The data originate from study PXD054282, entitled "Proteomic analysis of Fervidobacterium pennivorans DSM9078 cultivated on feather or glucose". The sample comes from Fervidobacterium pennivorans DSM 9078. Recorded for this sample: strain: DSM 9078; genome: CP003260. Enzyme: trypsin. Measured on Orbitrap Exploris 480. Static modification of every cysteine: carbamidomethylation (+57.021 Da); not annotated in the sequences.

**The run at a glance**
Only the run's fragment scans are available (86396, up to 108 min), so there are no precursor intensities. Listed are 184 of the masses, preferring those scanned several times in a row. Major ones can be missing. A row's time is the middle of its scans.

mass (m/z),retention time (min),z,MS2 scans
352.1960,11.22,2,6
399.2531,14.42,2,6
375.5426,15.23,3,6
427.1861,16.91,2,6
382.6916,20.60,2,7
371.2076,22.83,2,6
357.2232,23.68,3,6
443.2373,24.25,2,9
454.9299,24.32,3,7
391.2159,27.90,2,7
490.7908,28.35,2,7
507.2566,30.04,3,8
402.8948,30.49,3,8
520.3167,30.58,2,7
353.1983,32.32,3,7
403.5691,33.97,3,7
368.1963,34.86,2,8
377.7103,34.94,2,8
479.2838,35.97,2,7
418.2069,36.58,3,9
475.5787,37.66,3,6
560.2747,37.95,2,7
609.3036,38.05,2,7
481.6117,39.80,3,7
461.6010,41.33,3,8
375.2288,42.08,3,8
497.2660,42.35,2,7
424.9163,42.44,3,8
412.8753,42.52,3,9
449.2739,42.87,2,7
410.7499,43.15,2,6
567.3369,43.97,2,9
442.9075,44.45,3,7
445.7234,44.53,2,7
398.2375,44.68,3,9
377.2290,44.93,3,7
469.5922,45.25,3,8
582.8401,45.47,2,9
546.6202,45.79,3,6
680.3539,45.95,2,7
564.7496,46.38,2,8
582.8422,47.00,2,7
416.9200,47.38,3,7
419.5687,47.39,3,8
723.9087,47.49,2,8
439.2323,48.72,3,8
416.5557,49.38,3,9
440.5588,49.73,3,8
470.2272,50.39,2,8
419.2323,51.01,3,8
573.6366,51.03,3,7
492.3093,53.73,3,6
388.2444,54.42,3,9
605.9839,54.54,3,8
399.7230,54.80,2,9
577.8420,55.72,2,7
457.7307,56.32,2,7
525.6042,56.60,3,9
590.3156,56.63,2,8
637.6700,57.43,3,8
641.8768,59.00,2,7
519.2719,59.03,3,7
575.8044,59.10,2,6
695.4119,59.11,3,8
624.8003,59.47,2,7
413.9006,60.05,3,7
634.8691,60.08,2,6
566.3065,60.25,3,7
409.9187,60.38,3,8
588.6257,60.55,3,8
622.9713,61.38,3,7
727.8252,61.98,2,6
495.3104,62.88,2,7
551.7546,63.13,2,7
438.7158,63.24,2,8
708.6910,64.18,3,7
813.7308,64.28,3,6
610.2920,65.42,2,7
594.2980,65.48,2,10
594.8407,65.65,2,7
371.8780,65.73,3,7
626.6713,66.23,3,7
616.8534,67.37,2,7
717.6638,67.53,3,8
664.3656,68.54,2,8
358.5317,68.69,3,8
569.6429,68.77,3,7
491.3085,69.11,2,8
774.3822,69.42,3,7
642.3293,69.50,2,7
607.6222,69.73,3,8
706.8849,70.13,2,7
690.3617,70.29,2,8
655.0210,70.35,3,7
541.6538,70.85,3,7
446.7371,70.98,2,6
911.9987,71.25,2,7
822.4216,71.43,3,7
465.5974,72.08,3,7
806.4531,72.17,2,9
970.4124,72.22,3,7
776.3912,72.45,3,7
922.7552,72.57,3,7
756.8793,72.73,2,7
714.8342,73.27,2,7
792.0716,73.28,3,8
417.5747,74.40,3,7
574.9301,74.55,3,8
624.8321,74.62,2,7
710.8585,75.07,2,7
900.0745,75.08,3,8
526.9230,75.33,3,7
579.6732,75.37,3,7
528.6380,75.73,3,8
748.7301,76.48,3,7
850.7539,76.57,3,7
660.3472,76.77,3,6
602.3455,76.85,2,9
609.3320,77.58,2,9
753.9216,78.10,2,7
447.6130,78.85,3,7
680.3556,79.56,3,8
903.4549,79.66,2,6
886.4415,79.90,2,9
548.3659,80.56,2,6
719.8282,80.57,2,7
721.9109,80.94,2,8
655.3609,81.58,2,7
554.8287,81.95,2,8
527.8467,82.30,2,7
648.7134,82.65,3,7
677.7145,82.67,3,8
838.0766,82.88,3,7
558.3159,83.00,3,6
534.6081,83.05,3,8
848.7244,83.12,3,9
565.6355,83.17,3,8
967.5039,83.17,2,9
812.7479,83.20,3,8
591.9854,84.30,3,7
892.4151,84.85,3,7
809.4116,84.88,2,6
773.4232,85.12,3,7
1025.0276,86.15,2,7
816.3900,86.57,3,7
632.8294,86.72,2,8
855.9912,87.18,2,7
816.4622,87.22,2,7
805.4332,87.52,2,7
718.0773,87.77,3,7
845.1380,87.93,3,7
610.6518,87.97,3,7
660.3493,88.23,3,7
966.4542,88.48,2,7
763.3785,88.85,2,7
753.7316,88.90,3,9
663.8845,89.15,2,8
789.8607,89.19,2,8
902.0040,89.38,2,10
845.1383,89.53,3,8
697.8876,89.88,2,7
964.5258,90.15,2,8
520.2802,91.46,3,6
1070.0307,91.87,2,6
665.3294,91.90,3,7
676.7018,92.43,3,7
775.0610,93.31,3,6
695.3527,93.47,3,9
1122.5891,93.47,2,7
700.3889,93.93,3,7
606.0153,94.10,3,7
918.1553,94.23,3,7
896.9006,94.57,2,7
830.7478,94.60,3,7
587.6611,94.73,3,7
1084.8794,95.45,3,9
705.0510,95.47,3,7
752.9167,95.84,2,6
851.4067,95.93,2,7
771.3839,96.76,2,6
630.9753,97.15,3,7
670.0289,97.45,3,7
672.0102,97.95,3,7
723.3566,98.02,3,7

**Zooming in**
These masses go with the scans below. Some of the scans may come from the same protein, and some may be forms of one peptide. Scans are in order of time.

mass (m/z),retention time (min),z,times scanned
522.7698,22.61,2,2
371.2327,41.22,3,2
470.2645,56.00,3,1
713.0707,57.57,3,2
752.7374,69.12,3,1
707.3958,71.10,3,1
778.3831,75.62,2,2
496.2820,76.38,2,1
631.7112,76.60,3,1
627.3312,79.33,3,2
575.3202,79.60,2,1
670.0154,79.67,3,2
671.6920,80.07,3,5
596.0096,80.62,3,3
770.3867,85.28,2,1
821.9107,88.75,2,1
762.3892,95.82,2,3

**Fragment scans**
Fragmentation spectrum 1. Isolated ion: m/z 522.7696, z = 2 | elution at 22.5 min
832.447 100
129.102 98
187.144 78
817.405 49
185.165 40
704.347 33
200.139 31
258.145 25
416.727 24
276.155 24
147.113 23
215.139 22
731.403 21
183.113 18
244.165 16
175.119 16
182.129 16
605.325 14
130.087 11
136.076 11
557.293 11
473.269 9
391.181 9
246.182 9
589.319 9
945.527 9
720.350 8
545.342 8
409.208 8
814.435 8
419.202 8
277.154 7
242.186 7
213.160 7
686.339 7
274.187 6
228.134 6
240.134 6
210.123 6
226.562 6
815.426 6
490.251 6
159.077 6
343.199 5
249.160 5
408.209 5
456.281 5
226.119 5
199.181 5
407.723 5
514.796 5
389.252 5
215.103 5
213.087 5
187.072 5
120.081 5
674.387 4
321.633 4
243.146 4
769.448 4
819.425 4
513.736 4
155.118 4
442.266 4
Annotation: 175.12 [y1 +R] | 274.19 [y2 +V] | 605.33 [y5 +TTE] | 720.35 [y6 +D] | 817.41 [y7 +P] | 409.21 [y7++] | 228.13 [b2 +QV] | 210.12 [b2-H2O] | 200.14 [a2]
Rank 1: QVPDTTEVR - 99%
Protein: Electron transfer flavoprotein, beta subunit (Ferpe_1161, H9UCL7)
Looks chimeric with: VLKDVVDEK (2+), giving 147.11 [y1] | 213.16 [b2] | 276.16 [y2] | 391.18 [y3] | 456.28 [b4] | 490.25 [y4] | 589.32 [y5] | 704.35 [y6] | 769.45 [b7] | 832.45 [y7] | 945.53 [y8]

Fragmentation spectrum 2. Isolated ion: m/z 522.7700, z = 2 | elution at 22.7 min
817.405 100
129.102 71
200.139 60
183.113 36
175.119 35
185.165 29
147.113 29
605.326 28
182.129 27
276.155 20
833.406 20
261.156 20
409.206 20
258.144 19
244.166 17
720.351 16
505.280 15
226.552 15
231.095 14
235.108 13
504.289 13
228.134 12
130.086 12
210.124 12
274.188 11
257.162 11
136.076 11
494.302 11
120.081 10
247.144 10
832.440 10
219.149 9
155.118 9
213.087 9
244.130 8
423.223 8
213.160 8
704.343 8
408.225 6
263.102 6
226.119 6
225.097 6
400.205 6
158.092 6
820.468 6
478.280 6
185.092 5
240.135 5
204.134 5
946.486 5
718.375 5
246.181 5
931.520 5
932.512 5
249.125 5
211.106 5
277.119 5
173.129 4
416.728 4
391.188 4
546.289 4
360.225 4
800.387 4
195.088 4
The same precursor as scan 1 and at about the same time. Recurring here: that scan's b2, y1, y2, y5, y6, y7 and y7++.
Annotation: 175.12 [y1 +R] | 274.19 [y2 +V] | 605.33 [y5 +TTE] | 720.35 [y6 +D] | 817.41 [y7 +P] | 409.21 [y7++] | 228.13 [b2 +QV] | 158.09 [y1-NH3] | 257.16 [y2-NH3] | 244.13 [y4-NH3++] | 400.21 [y7-H2O++] | 210.12 [b2-H2O] | 211.11 [b2-NH3] | 200.14 [a2]
Rank 1: QVPDTTEVR - 99%
Protein: Electron transfer flavoprotein, beta subunit (Ferpe_1161, H9UCL7)

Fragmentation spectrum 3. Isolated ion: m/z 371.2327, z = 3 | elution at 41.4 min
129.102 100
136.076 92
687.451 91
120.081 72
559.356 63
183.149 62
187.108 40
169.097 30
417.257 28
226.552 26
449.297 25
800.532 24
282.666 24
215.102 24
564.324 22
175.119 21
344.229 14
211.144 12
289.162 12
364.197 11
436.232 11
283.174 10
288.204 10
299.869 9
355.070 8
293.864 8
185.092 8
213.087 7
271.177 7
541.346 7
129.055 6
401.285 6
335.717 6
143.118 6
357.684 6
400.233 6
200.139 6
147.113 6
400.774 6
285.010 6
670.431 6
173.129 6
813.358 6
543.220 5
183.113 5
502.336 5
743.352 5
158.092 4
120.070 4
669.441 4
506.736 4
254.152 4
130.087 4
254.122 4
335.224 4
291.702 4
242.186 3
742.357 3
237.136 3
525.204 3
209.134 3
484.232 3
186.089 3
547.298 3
Annotation: 175.12 [y1 +R] | 288.20 [y2 +I] | 401.29 [y3 +L] | 502.34 [y4 +T] | 559.36 [y5 +G] | 687.45 [y6 +K] | 344.23 [y6++] | 800.53 [y7 +I] | 400.77 [y7++] | 449.30 [y8++ +P] | 299.87 [y8+++] | 215.10 [b2 +VD] | 158.09 [y1-NH3] | 271.18 [y2-NH3] | 541.35 [y5-H2O] | 669.44 [y6-H2O] | 670.43 [y6-NH3] | 335.22 [y6-H2O++] | 335.72 [y6-NH3++] | 187.11 [a2]
Rank 1: VDPIKGTLIR - 99%
Protein: Electron transfer flavoprotein, beta subunit (Ferpe_1161, H9UCL7)

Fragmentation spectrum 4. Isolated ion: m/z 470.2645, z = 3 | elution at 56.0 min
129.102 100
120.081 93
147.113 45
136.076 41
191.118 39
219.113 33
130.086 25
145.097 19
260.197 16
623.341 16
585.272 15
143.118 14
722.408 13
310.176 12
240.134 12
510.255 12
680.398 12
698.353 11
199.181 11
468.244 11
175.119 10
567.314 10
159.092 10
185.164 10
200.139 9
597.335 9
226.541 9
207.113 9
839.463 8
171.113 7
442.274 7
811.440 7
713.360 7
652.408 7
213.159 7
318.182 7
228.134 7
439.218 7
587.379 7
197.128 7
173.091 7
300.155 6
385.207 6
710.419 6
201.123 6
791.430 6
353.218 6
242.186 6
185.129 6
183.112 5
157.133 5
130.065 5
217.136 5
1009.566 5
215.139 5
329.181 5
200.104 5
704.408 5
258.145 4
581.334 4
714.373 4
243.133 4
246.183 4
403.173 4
Annotation: 147.11 [y1 +K] | 260.20 [y2 +L] | 597.34 [y5 +AEH] | 710.42 [y6 +I] | 839.46 [y7 +E] | 1009.57 [y9 +GI] | 173.09 [b2 +TA] | 129.10 [y1-H2O] | 130.09 [y1-NH3] | 242.19 [y2-H2O] | 145.10 [a2]
Rank 1: TAQVGIEIAEHLK - 99%
Protein: Electron transfer flavoprotein, beta subunit (Ferpe_1161, H9UCL7)

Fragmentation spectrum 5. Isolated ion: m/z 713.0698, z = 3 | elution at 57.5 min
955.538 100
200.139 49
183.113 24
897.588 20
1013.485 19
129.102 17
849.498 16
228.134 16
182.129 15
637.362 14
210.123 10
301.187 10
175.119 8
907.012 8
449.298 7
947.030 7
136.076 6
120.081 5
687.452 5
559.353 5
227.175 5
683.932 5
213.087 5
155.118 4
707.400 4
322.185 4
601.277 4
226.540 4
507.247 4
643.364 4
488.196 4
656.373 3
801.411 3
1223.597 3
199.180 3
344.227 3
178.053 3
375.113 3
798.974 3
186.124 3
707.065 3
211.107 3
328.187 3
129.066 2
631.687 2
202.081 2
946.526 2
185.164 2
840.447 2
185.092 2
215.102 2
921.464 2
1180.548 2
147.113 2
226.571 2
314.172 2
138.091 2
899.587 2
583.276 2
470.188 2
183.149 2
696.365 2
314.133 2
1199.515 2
Against scan 3, this peptide measures about 1025.51 Da heavier. Shared peaks include that scan's y1, y5, y6, y6++ and y8++.
Annotation: 175.12 [y1 +R] | 559.35 [y5] | 687.45 [y6 +K] | 344.23 [y6++] | 897.59 [y8 +PI] | 449.30 [y8++] | 683.93 [y12++] | 798.97 [y14++ +TE] | 849.50 [y15++ +T] | 907.01 [y16++ +D] | 955.54 [y17++ +P] | 637.36 [y17+++] | 228.13 [b2 +QV] | 946.53 [y17-H2O++] | 947.03 [y17-NH3++] | 210.12 [b2-H2O] | 211.11 [b2-NH3] | 1223.60 [b11-NH3] | 200.14 [a2] | 707.07 [parent-H2O+++] | 707.40 [parent-NH3+++] | 185.09 [int(PD-CO)] | 186.12 [int(KG)] | 199.18 [int(LI-CO)] | 213.09 [int(PD)] | 215.10 [int(VD)] | 227.18 [int(LI)] | 314.13 [int(PDT)]
Rank 1: QVPDTTEVRVDPIKGTLIR - 99%
Protein: Electron transfer flavoprotein, beta subunit (Ferpe_1161, H9UCL7)

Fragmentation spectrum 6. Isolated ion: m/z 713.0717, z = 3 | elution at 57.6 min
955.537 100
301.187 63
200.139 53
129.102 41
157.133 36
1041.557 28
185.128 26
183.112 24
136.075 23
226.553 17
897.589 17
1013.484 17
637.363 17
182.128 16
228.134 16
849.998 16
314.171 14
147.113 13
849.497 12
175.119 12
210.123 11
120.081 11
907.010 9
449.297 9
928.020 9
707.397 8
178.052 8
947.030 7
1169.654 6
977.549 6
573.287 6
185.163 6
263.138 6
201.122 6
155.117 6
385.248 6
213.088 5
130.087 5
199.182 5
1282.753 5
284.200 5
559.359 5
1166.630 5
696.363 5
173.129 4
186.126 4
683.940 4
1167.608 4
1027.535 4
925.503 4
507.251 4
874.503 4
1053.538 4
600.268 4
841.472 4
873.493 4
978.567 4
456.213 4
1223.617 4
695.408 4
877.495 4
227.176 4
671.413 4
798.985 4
The same precursor as scan 5 and at about the same time. Recurring here: that scan's y1, y5, y8, y8++, y15++, y16++, y17++ and y17+++.
Annotation: 175.12 [y1 +R] | 559.36 [y5] | 897.59 [y8 +PIK] | 449.30 [y8++] | 849.50 [y15++] | 907.01 [y16++ +D] | 955.54 [y17++ +P] | 637.36 [y17+++] | 228.13 [b2 +QV] | 925.50 [b17++] | 947.03 [y17-NH3++] | 210.12 [b2-H2O] | 200.14 [a2] | 707.40 [parent-NH3+++] | 850.00 [y15++ isotope]
Rank 1: QVPDTTEVRVDPIKGTLIR - 99%
Protein: Electron transfer flavoprotein, beta subunit (Ferpe_1161, H9UCL7)

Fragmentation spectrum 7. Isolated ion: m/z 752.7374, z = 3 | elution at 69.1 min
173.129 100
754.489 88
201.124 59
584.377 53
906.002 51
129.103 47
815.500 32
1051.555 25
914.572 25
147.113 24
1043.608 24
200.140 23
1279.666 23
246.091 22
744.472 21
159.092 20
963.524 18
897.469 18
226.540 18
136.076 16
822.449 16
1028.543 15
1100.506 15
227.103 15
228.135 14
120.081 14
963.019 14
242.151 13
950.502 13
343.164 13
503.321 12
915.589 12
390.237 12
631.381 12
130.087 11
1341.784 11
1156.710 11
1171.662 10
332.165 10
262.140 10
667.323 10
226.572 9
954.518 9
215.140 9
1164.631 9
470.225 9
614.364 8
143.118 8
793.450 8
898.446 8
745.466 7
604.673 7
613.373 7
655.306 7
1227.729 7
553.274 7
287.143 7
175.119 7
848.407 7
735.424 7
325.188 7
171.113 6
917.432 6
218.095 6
Annotation: 147.11 [y1 +K] | 262.14 [y2 +D] | 390.24 [y3 +K] | 503.32 [y4 +L] | 631.38 [y5 +Q] | 744.47 [y6 +L] | 815.50 [y7 +A] | 914.57 [y8 +V] | 1043.61 [y9 +E] | 1156.71 [y10 +L] | 1227.73 [y11 +A] | 614.36 [y11++] | 1341.78 [y12 +N] | 906.00 [y16++] | 963.02 [y17++ +N] | 1028.54 [y18++ +M] | 201.12 [b2 +SI] | 332.17 [b3 +M] | 1100.51 [b10] | 129.10 [y1-H2O] | 130.09 [y1-NH3] | 613.37 [y5-H2O] | 954.52 [y17-NH3++] | 173.13 [a2] | 143.12 [int(VA-CO)] | 171.11 [int(VA)] | 218.10 [int(MN-CO)] | 227.10 [int(PE)] | 242.15 [int(LQ)] | 246.09 [int(MN)] | 470.23 [int(PEDK)] | 655.31 [int(PEDKNA)] | 963.52 [y17++ isotope]
Rank 1: SIMNPEDKNALEVALQLKDK - 99%
Protein: Electron transfer flavoprotein, beta subunit (Ferpe_1161, H9UCL7)

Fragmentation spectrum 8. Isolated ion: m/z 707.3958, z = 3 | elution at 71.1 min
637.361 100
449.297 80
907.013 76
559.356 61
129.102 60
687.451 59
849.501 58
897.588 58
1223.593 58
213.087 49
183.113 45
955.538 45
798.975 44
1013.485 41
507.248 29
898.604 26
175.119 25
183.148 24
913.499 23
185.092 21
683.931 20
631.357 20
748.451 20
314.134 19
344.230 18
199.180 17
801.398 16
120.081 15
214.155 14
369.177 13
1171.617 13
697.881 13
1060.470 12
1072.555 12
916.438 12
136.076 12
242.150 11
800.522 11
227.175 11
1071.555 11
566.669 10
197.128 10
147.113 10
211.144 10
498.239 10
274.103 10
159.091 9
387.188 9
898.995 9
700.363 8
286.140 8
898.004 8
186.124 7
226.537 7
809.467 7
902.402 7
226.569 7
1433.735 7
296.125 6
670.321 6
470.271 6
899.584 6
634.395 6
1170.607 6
Compared with scan 5, this peptide measures about 17.02 Da lighter. Recurring here: that scan's y8, y8++, y12++, y14++, y15++, y16++, y17++ and y17+++.
Annotation: 175.12 [y1 +R] | 559.36 [y5] | 687.45 [y6 +K] | 344.23 [y6++] | 897.59 [y8 +PI] | 449.30 [y8++] | 634.40 [y11++ +RVD] | 683.93 [y12++ +V] | 748.45 [y13++ +E] | 798.98 [y14++ +T] | 849.50 [y15++ +T] | 907.01 [y16++ +D] | 955.54 [y17++ +P] | 637.36 [y17+++] | 1223.59 [b11] | 1433.74 [b13 +PI] | 898.00 [y16-H2O++] | 183.11 [a2] | 183.15 [int(PI-CO)] | 185.09 [int(PD-CO)] | 186.12 [int(KG)] | 197.13 [int(VP)] | 199.18 [int(LI-CO)] | 211.14 [int(PI)] | 213.09 [int(PD)] | 227.18 [int(LI)] | 296.13 [int(PDT-H2O)] | 314.13 [int(PDT)] | 470.27 [int(VRVD)]
Rank 1: (-17.03)-QVPDTTEVRVDPIKGTLIR - 99%
Protein: Electron transfer flavoprotein, beta subunit (Ferpe_1161, H9UCL7)

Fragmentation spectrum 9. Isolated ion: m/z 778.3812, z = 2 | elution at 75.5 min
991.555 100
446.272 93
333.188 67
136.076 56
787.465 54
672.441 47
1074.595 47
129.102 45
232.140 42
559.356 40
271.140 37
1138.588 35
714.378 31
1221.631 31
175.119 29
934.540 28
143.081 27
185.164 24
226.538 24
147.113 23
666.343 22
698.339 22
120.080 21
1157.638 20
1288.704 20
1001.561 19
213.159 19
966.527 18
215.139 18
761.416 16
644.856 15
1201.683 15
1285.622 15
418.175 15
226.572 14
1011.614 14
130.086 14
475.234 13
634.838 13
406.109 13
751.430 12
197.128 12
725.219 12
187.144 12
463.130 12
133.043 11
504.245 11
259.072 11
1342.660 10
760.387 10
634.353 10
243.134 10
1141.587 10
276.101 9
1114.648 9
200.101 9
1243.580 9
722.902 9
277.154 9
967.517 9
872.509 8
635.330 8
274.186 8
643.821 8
Annotation: 175.12 [y1 +R] | 232.14 [y2 +G] | 333.19 [y3 +T] | 446.27 [y4 +L] | 559.36 [y5 +I] | 672.44 [y6 +L] | 787.47 [y7 +D] | 934.54 [y8 +F] | 991.56 [y9 +G] | 1138.59 [y10 +M(+15.99)] | 1285.62 [y11 +M(+15.99)] | 143.08 [b2 +AA] | 271.14 [b3 +Q] | 418.18 [b4 +M(+15.99)] | 1074.60 [y10-CH4SO] | 1221.63 [y11-CH4SO] | 698.34 [y12-H2O++] | 187.14 [int(LT-CO)] | 197.13 [int(LT-H2O)] | 200.10 [int(AQ)] | 215.14 [int(LT)] | 276.10 [int(QM(+15.99))] | 120.08 [immonium F]
Rank 1: AAQM(+15.99)M(+15.99)GFDLILTGR - 99%
Protein: Electron transfer flavoprotein, beta subunit (Ferpe_1161, H9UCL7)

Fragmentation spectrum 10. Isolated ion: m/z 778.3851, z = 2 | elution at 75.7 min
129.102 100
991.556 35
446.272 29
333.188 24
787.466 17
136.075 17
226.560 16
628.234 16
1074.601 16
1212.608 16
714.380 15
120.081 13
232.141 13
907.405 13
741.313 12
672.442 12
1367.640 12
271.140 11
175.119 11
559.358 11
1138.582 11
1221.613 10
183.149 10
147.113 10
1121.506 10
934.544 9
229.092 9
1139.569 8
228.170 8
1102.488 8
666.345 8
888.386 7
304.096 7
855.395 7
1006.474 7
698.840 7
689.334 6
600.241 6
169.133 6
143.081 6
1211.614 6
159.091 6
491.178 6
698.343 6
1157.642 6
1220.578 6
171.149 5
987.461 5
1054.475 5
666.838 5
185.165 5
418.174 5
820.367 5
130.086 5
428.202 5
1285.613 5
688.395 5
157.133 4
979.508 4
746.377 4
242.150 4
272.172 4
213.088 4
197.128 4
The same precursor as scan 9 and at about the same time. Shared peaks include scan 9's y3, y4, y5, y6, y7, y8, y9 and y10.
Annotation: 175.12 [y1 +R] | 232.14 [y2 +G] | 333.19 [y3 +T] | 446.27 [y4 +L] | 559.36 [y5 +I] | 672.44 [y6 +L] | 787.47 [y7 +D] | 934.54 [y8 +F] | 991.56 [y9 +G] | 1138.58 [y10 +M(+15.99)] | 143.08 [b2 +AA] | 271.14 [b3 +Q] | 418.17 [b4 +M(+15.99)] | 1074.60 [y10-CH4SO] | 698.34 [y12-H2O++] | 698.84 [y12-NH3++] | 120.08 [immonium F]
Rank 1: AAQM(+15.99)M(+15.99)GFDLILTGR - 99%
Protein: Electron transfer flavoprotein, beta subunit (Ferpe_1161, H9UCL7)
Looks chimeric with: KVPDYDHIFVDVSMNQNWK (3+), giving 147.11 [y1] | 228.17 [b2] | 689.33 [y5] | 855.40 [b7] | 907.41 [y7] | 1006.47 [y8] | 1121.51 [y9] | 1220.58 [y10] | 1367.64 [y11]

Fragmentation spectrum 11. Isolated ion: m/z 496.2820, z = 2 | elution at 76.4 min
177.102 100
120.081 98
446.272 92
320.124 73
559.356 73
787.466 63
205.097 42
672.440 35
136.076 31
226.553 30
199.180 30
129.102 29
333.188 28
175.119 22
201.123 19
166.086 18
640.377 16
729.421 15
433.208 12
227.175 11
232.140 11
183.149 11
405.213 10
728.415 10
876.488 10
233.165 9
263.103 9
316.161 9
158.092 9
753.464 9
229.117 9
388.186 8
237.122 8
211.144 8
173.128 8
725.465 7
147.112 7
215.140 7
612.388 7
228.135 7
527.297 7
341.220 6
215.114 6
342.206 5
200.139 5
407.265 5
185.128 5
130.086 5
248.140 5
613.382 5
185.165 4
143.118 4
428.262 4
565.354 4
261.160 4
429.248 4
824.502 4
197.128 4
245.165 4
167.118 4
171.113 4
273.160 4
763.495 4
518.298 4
Compared with scan 9, the neutral mass is about 564.20 Da lighter. Recurring here: scan 9's y1, y2, y3, y4, y5, y6 and y7.
Annotation: 175.12 [y1 +R] | 232.14 [y2 +G] | 333.19 [y3 +T] | 446.27 [y4 +L] | 559.36 [y5 +I] | 672.44 [y6 +L] | 787.47 [y7 +D] | 205.10 [b2 +GF] | 320.12 [b3 +D] | 433.21 [b4 +L] | 158.09 [y1-NH3] | 215.11 [y2-NH3] | 316.16 [y3-NH3] | 428.26 [y4-H2O] | 429.25 [y4-NH3] | 177.10 [a2] | 405.21 [a4] | 197.13 [int(LT-H2O)] | 199.18 [int(LI-CO)] | 201.12 [int(DL-CO)] | 215.14 [int(LT)] | 227.18 [int(LI)] | 229.12 [int(DL)] | 263.10 [int(FD)] | 120.08 [immonium F]
Rank 1: GFDLILTGR - 99%
Protein: Electron transfer flavoprotein, beta subunit (Ferpe_1161, H9UCL7)

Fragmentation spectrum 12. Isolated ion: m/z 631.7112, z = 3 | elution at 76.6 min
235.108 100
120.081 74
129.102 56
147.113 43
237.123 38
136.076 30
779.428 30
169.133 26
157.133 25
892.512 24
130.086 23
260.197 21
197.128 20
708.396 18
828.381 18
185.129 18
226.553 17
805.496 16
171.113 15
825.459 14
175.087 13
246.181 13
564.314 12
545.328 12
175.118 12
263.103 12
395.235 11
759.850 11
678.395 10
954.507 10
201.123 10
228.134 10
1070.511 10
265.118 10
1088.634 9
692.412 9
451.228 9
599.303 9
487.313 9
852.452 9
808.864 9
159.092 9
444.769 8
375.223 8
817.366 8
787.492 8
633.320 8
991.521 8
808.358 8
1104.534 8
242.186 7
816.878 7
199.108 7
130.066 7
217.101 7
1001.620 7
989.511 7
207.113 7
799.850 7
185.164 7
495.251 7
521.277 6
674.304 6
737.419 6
Annotation: 147.11 [y1 +K] | 260.20 [y2 +L] | 375.22 [y3 +D] | 545.33 [y5 +AV] | 708.40 [y6 +Y] | 779.43 [y7 +A] | 892.51 [y8 +I] | 1088.63 [y10 +PV] | 185.13 [b2 +IA] | 451.23 [b4 +EH] | 564.31 [b5 +L] | 692.41 [b6 +K] | 805.50 [b7 +I] | 1001.62 [b9 +PV] | 129.10 [y1-H2O] | 130.09 [y1-NH3] | 242.19 [y2-H2O] | 787.49 [b7-H2O] | 157.13 [a2] | 136.08 [immonium Y]
Rank 1: IAEHLKIPVIAYAVDLK - 99%
Protein: Electron transfer flavoprotein, beta subunit (Ferpe_1161, H9UCL7)

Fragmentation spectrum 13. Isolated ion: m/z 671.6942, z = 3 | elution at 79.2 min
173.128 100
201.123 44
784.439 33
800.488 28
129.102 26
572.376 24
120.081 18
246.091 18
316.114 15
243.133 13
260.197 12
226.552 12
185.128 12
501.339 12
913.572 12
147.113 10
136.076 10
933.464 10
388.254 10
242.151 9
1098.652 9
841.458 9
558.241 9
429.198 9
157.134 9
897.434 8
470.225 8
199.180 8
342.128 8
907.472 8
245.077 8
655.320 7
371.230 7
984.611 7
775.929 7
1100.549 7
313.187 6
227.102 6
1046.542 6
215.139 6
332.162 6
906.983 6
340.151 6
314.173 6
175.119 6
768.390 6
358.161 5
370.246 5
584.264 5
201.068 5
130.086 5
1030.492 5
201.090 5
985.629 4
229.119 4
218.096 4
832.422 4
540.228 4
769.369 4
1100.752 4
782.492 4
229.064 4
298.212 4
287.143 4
Against scan 7, the neutral mass is about 243.13 Da lighter. Shared peaks include scan 7's b2, b3 and y1. Moved by the same mass: scan 7's y4 to 260.20 (y2 here), y5 to 388.25 (y3 here), y6 to 501.34 (y4 here), y7 to 572.38 (y5 here), y9 to 800.49 (y7 here).
Annotation: 147.11 [y1 +K] | 260.20 [y2 +L] | 388.25 [y3 +Q] | 501.34 [y4 +L] | 572.38 [y5 +A] | 800.49 [y7 +EV] | 913.57 [y8 +L] | 984.61 [y9 +A] | 1098.65 [y10 +N] | 784.44 [y14++] | 841.46 [y15++ +N] | 906.98 [y16++ +M] | 201.12 [b2 +SI] | 332.16 [b3 +M] | 129.10 [y1-H2O] | 130.09 [y1-NH3] | 370.25 [y3-H2O] | 371.23 [y3-NH3] | 775.93 [y14-NH3++] | 173.13 [a2] | 157.13 [int(AL-CO)] | 185.13 [int(AL)] | 215.14 [int(LE-CO)] | 218.10 [int(MN-CO)] | 227.10 [int(PE)] | 229.12 [int(EV)] | 242.15 [int(LQ)] | 243.13 [int(LE)] | 245.08 [int(ED)] | 246.09 [int(MN)] | 313.19 [int(ALQ)] | 314.17 [int(ALE)] | 342.13 [int(PED)] | 470.23 [int(PEDK)] | 584.26 [int(PEDKN)]
Rank 1: SIMNPEDKNALEVALQLK - 99%
Protein: Electron transfer flavoprotein, beta subunit (Ferpe_1161, H9UCL7)

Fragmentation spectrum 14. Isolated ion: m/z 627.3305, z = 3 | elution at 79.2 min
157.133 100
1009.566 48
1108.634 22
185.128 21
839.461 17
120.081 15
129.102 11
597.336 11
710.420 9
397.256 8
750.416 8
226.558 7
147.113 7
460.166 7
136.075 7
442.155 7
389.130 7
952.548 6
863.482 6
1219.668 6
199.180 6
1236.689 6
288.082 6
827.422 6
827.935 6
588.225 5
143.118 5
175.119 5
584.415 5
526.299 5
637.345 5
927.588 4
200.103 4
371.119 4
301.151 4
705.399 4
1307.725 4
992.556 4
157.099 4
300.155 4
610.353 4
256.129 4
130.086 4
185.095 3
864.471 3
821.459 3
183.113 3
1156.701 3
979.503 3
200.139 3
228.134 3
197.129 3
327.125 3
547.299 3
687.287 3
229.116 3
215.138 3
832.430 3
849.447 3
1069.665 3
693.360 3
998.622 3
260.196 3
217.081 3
Relative to scan 4, this peptide measures about 471.20 Da heavier. Shared peaks include scan 4's y1, y2, y5, y6, y7 and y9.
Annotation: 147.11 [y1 +K] | 260.20 [y2 +L] | 397.26 [y3 +H] | 526.30 [y4 +E] | 597.34 [y5 +A] | 710.42 [y6 +I] | 839.46 [y7 +E] | 952.55 [y8 +I] | 1009.57 [y9 +G] | 1108.63 [y10 +V] | 1236.69 [y11 +Q] | 1307.73 [y12 +A] | 185.13 [b2 +AI] | 300.16 [b3 +D] | 129.10 [y1-H2O] | 130.09 [y1-NH3] | 821.46 [y7-H2O] | 1219.67 [y11-NH3] | 157.13 [a2] | 200.10 [int(AQ)] | 200.14 [int(QV-CO)] | 217.08 [int(DT)] | 228.13 [int(QV)] | 229.12 [int(ID)] | 288.08 [int(DGD)] | 301.15 [int(TAQ)] | 389.13 [int(DGDT)]
Rank 1: AIDGDTAQVGIEIAEHLK - 99%
Protein: Electron transfer flavoprotein, beta subunit (Ferpe_1161, H9UCL7)

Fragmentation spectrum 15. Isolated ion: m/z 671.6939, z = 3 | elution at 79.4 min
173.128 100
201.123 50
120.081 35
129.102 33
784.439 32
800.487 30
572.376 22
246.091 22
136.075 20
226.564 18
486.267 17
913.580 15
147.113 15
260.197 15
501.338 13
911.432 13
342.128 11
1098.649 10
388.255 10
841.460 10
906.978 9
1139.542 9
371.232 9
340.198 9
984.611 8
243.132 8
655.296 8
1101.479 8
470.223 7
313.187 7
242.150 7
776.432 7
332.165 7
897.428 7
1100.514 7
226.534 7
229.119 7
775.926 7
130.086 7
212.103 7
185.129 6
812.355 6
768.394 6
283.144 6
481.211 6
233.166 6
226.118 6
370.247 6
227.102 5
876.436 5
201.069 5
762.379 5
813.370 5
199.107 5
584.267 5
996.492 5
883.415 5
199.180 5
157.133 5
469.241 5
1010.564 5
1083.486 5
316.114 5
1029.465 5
The same precursor as scan 13 and at about the same time. The peaks in common include scan 13's y5, y7, y8, y9, y10, y14++, y15++ and y16++.
Annotation: 147.11 [y1 +K] | 260.20 [y2 +L] | 388.26 [y3 +Q] | 501.34 [y4 +L] | 572.38 [y5 +A] | 800.49 [y7 +EV] | 913.58 [y8 +L] | 984.61 [y9 +A] | 1098.65 [y10 +N] | 784.44 [y14++] | 841.46 [y15++ +N] | 906.98 [y16++ +M] | 201.12 [b2 +SI] | 332.17 [b3 +M] | 1029.47 [b9] | 129.10 [y1-H2O] | 130.09 [y1-NH3] | 370.25 [y3-H2O] | 371.23 [y3-NH3] | 775.93 [y14-NH3++] | 1083.49 [b10-NH3] | 173.13 [a2] | 157.13 [int(AL-CO)] | 185.13 [int(AL)] | 199.11 [int(PE-CO)] | 212.10 [int(NP)] | 227.10 [int(PE)] | 229.12 [int(EV)] | 242.15 [int(LQ)] | 243.13 [int(LE)] | 246.09 [int(MN)] | 313.19 [int(ALQ)] | 342.13 [int(PED)] | 470.22 [int(PEDK)] | 584.27 [int(PEDKN)] | 776.43 [y14-NH3++ isotope]
Rank 1: SIMNPEDKNALEVALQLK - 99%
Protein: Electron transfer flavoprotein, beta subunit (Ferpe_1161, H9UCL7)

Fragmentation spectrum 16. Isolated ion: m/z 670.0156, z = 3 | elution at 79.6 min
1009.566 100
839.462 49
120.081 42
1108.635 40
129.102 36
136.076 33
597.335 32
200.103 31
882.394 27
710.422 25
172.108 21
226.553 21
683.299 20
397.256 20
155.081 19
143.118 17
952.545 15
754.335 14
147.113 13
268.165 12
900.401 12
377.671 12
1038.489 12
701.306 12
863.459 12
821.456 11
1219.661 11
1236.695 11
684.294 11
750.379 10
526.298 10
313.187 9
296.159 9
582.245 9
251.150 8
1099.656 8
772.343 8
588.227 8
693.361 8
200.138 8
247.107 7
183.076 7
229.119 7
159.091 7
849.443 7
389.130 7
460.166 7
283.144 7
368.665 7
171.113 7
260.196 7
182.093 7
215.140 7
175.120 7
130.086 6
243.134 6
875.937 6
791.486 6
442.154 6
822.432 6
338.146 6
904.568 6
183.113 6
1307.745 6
Compared with scan 14, this peptide measures about 128.06 Da heavier. The peaks in common include scan 14's y4, y5, y6, y7, y8, y9, y10 and y11. Shifted by that mass: that scan's b2 to 313.19 (b3 here).
Annotation: 147.11 [y1 +K] | 260.20 [y2 +L] | 397.26 [y3 +H] | 526.30 [y4 +E] | 597.34 [y5 +A] | 710.42 [y6 +I] | 839.46 [y7 +E] | 952.55 [y8 +I] | 1009.57 [y9 +G] | 1108.64 [y10 +V] | 1236.70 [y11 +Q] | 200.10 [b2 +QA] | 313.19 [b3 +I] | 701.31 [b7] | 772.34 [b8 +A] | 900.40 [b9 +Q] | 129.10 [y1-H2O] | 130.09 [y1-NH3] | 821.46 [y7-H2O] | 822.43 [y7-NH3] | 1219.66 [y11-NH3] | 182.09 [b2-H2O] | 183.08 [b2-NH3] | 296.16 [b3-NH3] | 683.30 [b7-H2O] | 754.34 [b8-H2O] | 882.39 [b9-H2O] | 1038.49 [b11-H2O] | 172.11 [a2] | 143.12 [int(GI-CO)] | 171.11 [int(GI)] | 215.14 [int(IE-CO)] | 229.12 [int(ID)] | 243.13 [int(IE)] | 251.15 [int(HL)] | 338.15 [int(AEH)] | 389.13 [int(DGDT)]
Rank 1: QAIDGDTAQVGIEIAEHLK - 99%
Protein: Electron transfer flavoprotein, beta subunit (Ferpe_1161, H9UCL7)

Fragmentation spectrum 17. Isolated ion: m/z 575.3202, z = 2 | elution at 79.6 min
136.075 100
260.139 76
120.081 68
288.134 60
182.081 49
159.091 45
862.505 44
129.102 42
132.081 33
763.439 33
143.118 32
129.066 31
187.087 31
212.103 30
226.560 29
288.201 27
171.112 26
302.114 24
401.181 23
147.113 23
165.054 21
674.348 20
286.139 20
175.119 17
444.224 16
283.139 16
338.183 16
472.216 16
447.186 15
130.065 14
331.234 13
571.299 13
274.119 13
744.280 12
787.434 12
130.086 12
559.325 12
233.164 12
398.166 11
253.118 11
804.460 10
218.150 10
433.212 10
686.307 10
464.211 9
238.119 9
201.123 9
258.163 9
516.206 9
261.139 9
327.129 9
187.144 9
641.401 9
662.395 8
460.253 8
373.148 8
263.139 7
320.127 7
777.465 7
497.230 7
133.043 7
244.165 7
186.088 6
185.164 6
Annotation: 147.11 [y1 +K] | 218.15 [y2 +A] | 331.23 [y3 +L] | 662.40 [y6 +SMI] | 763.44 [y7 +T] | 862.51 [y8 +V] | 288.13 [b2 +TW] | 129.10 [y1-H2O] | 130.09 [y1-NH3] | 201.12 [y2-NH3] | 260.14 [a2] | 320.13 [int(TSM)] | 433.21 [int(TSMI)] | 159.09 [immonium W]
Rank 1: TWVTSMILAK - 99%
Protein: Electron transfer flavoprotein, beta subunit (Ferpe_1161, H9UCL7)

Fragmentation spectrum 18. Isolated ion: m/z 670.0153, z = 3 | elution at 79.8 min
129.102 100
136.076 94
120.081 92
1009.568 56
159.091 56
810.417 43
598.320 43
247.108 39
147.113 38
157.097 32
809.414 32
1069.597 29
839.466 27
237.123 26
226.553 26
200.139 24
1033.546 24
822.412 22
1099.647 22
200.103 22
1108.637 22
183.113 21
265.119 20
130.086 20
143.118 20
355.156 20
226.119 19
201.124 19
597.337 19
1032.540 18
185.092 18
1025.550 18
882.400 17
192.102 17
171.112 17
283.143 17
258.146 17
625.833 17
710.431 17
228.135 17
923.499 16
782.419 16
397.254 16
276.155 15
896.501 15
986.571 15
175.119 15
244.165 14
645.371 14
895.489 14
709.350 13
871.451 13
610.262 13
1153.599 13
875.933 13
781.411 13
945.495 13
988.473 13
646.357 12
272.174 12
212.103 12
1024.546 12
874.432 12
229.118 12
The same precursor as scan 16 and at about the same time. Shared peaks include that scan's b2, y1, y3, y5, y7, y9 and y10.
Annotation: 147.11 [y1 +K] | 397.25 [y3 +HL] | 597.34 [y5 +AE] | 839.47 [y7 +EI] | 1009.57 [y9 +GI] | 1108.64 [y10 +V] | 200.10 [b2 +QA] | 129.10 [y1-H2O] | 130.09 [y1-NH3] | 645.37 [y12-H2O++] | 882.40 [b9-H2O]
Rank 1: QAIDGDTAQVGIEIAEHLK - 90%
Protein: Electron transfer flavoprotein, beta subunit (Ferpe_1161, H9UCL7)

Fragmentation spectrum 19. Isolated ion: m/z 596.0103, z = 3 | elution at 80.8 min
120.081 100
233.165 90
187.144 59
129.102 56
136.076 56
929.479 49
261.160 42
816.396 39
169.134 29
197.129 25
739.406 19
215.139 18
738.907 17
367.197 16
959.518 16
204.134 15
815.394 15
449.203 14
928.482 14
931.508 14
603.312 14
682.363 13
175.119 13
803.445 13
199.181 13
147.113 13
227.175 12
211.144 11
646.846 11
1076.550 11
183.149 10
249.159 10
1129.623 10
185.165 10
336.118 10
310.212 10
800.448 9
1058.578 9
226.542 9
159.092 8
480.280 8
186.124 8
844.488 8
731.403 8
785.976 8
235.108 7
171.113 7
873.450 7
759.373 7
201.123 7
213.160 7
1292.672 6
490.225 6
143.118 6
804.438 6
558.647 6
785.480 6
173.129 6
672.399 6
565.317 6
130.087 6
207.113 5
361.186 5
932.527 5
Annotation: 175.12 [y1 +R] | 361.19 [y3 +GE] | 490.23 [y4 +E] | 603.31 [y5 +I] | 731.40 [y6 +K] | 844.49 [y7 +L] | 959.52 [y8 +D] | 1058.58 [y9 +V] | 1129.62 [y10 +A] | 565.32 [y10++] | 1292.67 [y11 +Y] | 646.85 [y11++] | 682.36 [y12++ +A] | 738.91 [y13++ +I] | 211.14 [b2 +IP] | 310.21 [b3 +V] | 183.15 [a2] | 449.20 [int(YAVD)] | 136.08 [immonium Y] | 739.41 [y13++ isotope]
Rank 1: IPVIAYAVDLKIEGER - 99%
Protein: Electron transfer flavoprotein, beta subunit (Ferpe_1161, H9UCL7)
Looks chimeric with: LFLGYDLYGK (2+), giving 147.11 [y1] | 204.13 [y2] | 261.16 [b2] | 367.20 [y3] | 480.28 [y4] | 815.39 [y7] | 928.48 [y8]

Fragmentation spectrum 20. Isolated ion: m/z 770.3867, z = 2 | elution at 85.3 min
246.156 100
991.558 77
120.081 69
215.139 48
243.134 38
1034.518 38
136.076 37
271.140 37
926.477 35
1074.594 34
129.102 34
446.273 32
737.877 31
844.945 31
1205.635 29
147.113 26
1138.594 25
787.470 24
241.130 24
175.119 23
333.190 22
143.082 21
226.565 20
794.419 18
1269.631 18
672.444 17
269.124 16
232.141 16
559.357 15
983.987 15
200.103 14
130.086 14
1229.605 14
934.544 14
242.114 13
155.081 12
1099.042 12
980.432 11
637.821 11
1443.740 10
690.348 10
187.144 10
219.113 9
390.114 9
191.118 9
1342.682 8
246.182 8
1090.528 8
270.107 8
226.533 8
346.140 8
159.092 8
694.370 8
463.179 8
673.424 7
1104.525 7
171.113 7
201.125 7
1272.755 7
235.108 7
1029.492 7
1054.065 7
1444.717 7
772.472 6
Against scan 9, this peptide measures about 15.99 Da lighter. Recurring here: scan 9's y3, y4, y5, y6, y7, y8, y9 and y10. Moved by the same mass: scan 9's y11 to 1269.63.
Annotation: 175.12 [y1 +R] | 232.14 [y2 +G] | 333.19 [y3 +T] | 446.27 [y4 +L] | 559.36 [y5 +I] | 672.44 [y6 +L] | 787.47 [y7 +D] | 934.54 [y8 +F] | 991.56 [y9 +G] | 1138.59 [y10 +M(+15.99)] | 1269.63 [y11 +M] | 143.08 [b2 +AA] | 271.14 [b3 +Q] | 1074.59 [y10-CH4SO] | 1205.64 [y11-CH4SO] | 690.35 [y12-H2O++] | 120.08 [immonium F]
Rank 1: AAQMM(+15.99)GFDLILTGR - 99%
Protein: Electron transfer flavoprotein, beta subunit (Ferpe_1161, H9UCL7)

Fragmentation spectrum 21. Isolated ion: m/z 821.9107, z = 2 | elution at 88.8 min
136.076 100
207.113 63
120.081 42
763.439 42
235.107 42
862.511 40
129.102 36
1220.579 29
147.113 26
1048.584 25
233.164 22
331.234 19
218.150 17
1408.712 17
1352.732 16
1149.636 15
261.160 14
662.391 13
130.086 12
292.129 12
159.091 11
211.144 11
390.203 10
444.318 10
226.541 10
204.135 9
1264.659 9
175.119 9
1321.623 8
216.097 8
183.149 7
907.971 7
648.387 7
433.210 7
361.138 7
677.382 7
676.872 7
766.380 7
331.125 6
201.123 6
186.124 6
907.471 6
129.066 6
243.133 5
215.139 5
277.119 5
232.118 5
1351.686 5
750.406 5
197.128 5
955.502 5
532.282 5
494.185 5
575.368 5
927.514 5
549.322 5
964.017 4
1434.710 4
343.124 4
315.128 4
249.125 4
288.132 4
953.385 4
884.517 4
Relative to scan 17, the neutral mass is about 493.18 Da heavier. Shared peaks include that scan's y1, y2, y3, y6, y7 and y8.
Annotation: 147.11 [y1 +K] | 218.15 [y2 +A] | 331.23 [y3 +L] | 444.32 [y4 +I] | 662.39 [y6 +SM] | 763.44 [y7 +T] | 862.51 [y8 +V] | 1048.58 [y9 +W] | 1149.64 [y10 +T] | 1264.66 [y11 +D] | 1351.69 [y12 +S] | 1408.71 [y13 +G] | 235.11 [b2 +YA] | 292.13 [b3 +G] | 494.19 [b5 +SD] | 129.10 [y1-H2O] | 130.09 [y1-NH3] | 201.12 [y2-NH3] | 207.11 [a2] | 129.07 [int(AG)] | 216.10 [int(AGS)] | 288.13 [int(TW)] | 331.13 [int(AGSD)] | 361.14 [int(GSDT)] | 433.21 [int(TSMI)] | 136.08 [immonium Y] | 159.09 [immonium W]
Rank 1: YAGSDTWVTSMILAK - 99%
Protein: Electron transfer flavoprotein, beta subunit (Ferpe_1161, H9UCL7)

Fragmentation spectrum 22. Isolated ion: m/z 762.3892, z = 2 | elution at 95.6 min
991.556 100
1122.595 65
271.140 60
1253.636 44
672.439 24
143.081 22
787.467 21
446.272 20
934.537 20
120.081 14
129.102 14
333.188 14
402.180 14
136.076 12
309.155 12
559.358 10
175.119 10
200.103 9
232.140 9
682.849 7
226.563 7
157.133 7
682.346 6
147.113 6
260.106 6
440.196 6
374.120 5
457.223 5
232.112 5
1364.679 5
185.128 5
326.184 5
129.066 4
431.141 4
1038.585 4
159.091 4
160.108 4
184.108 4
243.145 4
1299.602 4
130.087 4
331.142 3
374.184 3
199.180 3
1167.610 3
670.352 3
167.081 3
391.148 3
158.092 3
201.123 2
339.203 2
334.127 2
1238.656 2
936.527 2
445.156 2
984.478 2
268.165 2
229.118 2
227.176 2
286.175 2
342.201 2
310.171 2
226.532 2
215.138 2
Against scan 20, the neutral mass is about 16.00 Da lighter. The peaks in common include scan 20's y2, y3, y4, y5, y6, y7, y8 and y9. Moved by the same mass: scan 20's y10 to 1122.60, y11 to 1253.64.
Annotation: 175.12 [y1 +R] | 232.14 [y2 +G] | 333.19 [y3 +T] | 446.27 [y4 +L] | 559.36 [y5 +I] | 672.44 [y6 +L] | 787.47 [y7 +D] | 934.54 [y8 +F] | 991.56 [y9 +G] | 1122.60 [y10 +M] | 1253.64 [y11 +M] | 143.08 [b2 +AA] | 271.14 [b3 +Q] | 402.18 [b4 +M] | 158.09 [y1-NH3] | 1364.68 [y12-NH3] | 682.35 [y12-H2O++] | 243.15 [a3] | 374.18 [a4] | 199.18 [int(LI-CO)] | 200.10 [int(AQ)] | 201.12 [int(DL-CO)] | 215.14 [int(LT)] | 227.18 [int(LI)] | 229.12 [int(DL)] | 232.11 [int(QM-CO)] | 260.11 [int(QM)] | 331.14 [int(AQM)] | 342.20 [int(DLI)] | 391.15 [int(QMM)] | 120.08 [immonium F] | 682.85 [y12-H2O++ isotope]
Rank 1: AAQMMGFDLILTGR - 99%
Protein: Electron transfer flavoprotein, beta subunit (Ferpe_1161, H9UCL7)

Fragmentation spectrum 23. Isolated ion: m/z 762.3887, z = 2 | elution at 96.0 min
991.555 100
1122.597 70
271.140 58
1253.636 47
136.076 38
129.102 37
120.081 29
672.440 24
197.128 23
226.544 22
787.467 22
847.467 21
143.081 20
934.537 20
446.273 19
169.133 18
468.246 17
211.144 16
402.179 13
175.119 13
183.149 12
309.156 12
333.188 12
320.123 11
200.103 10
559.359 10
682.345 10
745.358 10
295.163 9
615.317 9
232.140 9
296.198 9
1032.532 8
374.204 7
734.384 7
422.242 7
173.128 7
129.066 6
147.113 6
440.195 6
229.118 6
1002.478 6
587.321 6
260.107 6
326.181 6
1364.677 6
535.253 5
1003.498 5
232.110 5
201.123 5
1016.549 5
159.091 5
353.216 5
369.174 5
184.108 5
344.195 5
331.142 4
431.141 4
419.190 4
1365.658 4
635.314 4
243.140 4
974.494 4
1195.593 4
The same precursor as scan 22 and at about the same time. The peaks in common include that scan's y4, y5, y6, y7, y8, y9, y10 and y11.
Annotation: 175.12 [y1 +R] | 232.14 [y2 +G] | 333.19 [y3 +T] | 446.27 [y4 +L] | 559.36 [y5 +I] | 672.44 [y6 +L] | 787.47 [y7 +D] | 934.54 [y8 +F] | 991.56 [y9 +G] | 1122.60 [y10 +M] | 1253.64 [y11 +M] | 143.08 [b2 +AA] | 271.14 [b3 +Q] | 402.18 [b4 +M] | 1364.68 [y12-NH3] | 682.35 [y12-H2O++] | 200.10 [int(AQ)] | 201.12 [int(DL-CO)] | 229.12 [int(DL)] | 232.11 [int(QM-CO)] | 260.11 [int(QM)] | 320.12 [int(GFD)] | 331.14 [int(AQM)] | 120.08 [immonium F]
Rank 1: AAQMMGFDLILTGR - 99%
Protein: Electron transfer flavoprotein, beta subunit (Ferpe_1161, H9UCL7)

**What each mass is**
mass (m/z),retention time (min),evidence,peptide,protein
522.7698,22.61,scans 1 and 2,QVPDTTEVR,"Electron transfer flavoprotein, beta subunit (H9UCL7)"
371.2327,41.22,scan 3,VDPIKGTLIR,"Electron transfer flavoprotein, beta subunit (H9UCL7)"
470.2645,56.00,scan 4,TAQVGIEIAEHLK,"Electron transfer flavoprotein, beta subunit (H9UCL7)"
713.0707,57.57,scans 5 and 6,QVPDTTEVRVDPIKGTLIR,"Electron transfer flavoprotein, beta subunit (H9UCL7)"
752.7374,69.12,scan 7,SIMNPEDKNALEVALQLKDK,"Electron transfer flavoprotein, beta subunit (H9UCL7)"
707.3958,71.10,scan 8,(-17.03)-QVPDTTEVRVDPIKGTLIR,"Electron transfer flavoprotein, beta subunit (H9UCL7)"
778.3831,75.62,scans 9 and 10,AAQM(+15.99)M(+15.99)GFDLILTGR,"Electron transfer flavoprotein, beta subunit (H9UCL7)"
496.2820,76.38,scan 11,GFDLILTGR,"Electron transfer flavoprotein, beta subunit (H9UCL7)"
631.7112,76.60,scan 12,IAEHLKIPVIAYAVDLK,"Electron transfer flavoprotein, beta subunit (H9UCL7)"
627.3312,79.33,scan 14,AIDGDTAQVGIEIAEHLK,"Electron transfer flavoprotein, beta subunit (H9UCL7)"
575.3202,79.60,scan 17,TWVTSMILAK,"Electron transfer flavoprotein, beta subunit (H9UCL7)"
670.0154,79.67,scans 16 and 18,QAIDGDTAQVGIEIAEHLK,"Electron transfer flavoprotein, beta subunit (H9UCL7)"
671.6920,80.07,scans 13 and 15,SIMNPEDKNALEVALQLK,"Electron transfer flavoprotein, beta subunit (H9UCL7)"
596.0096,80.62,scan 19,IPVIAYAVDLKIEGER,"Electron transfer flavoprotein, beta subunit (H9UCL7)"
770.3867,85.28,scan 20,AAQMM(+15.99)GFDLILTGR,"Electron transfer flavoprotein, beta subunit (H9UCL7)"
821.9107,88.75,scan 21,YAGSDTWVTSMILAK,"Electron transfer flavoprotein, beta subunit (H9UCL7)"
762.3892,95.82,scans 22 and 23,AAQMMGFDLILTGR,"Electron transfer flavoprotein, beta subunit (H9UCL7)"

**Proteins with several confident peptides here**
- Scans 1, 2, 3, 4, 5, 6, 7, 8, 9, 10, 11, 12, 13, 14, 15, 16, 17, 18, 19, 20, 21, 22 and 23: 14 peptides of Electron transfer flavoprotein, beta subunit (Ferpe_1161, H9UCL7). These scans cover residues 11-29, 34-53 and 91-154 of its 264 residues.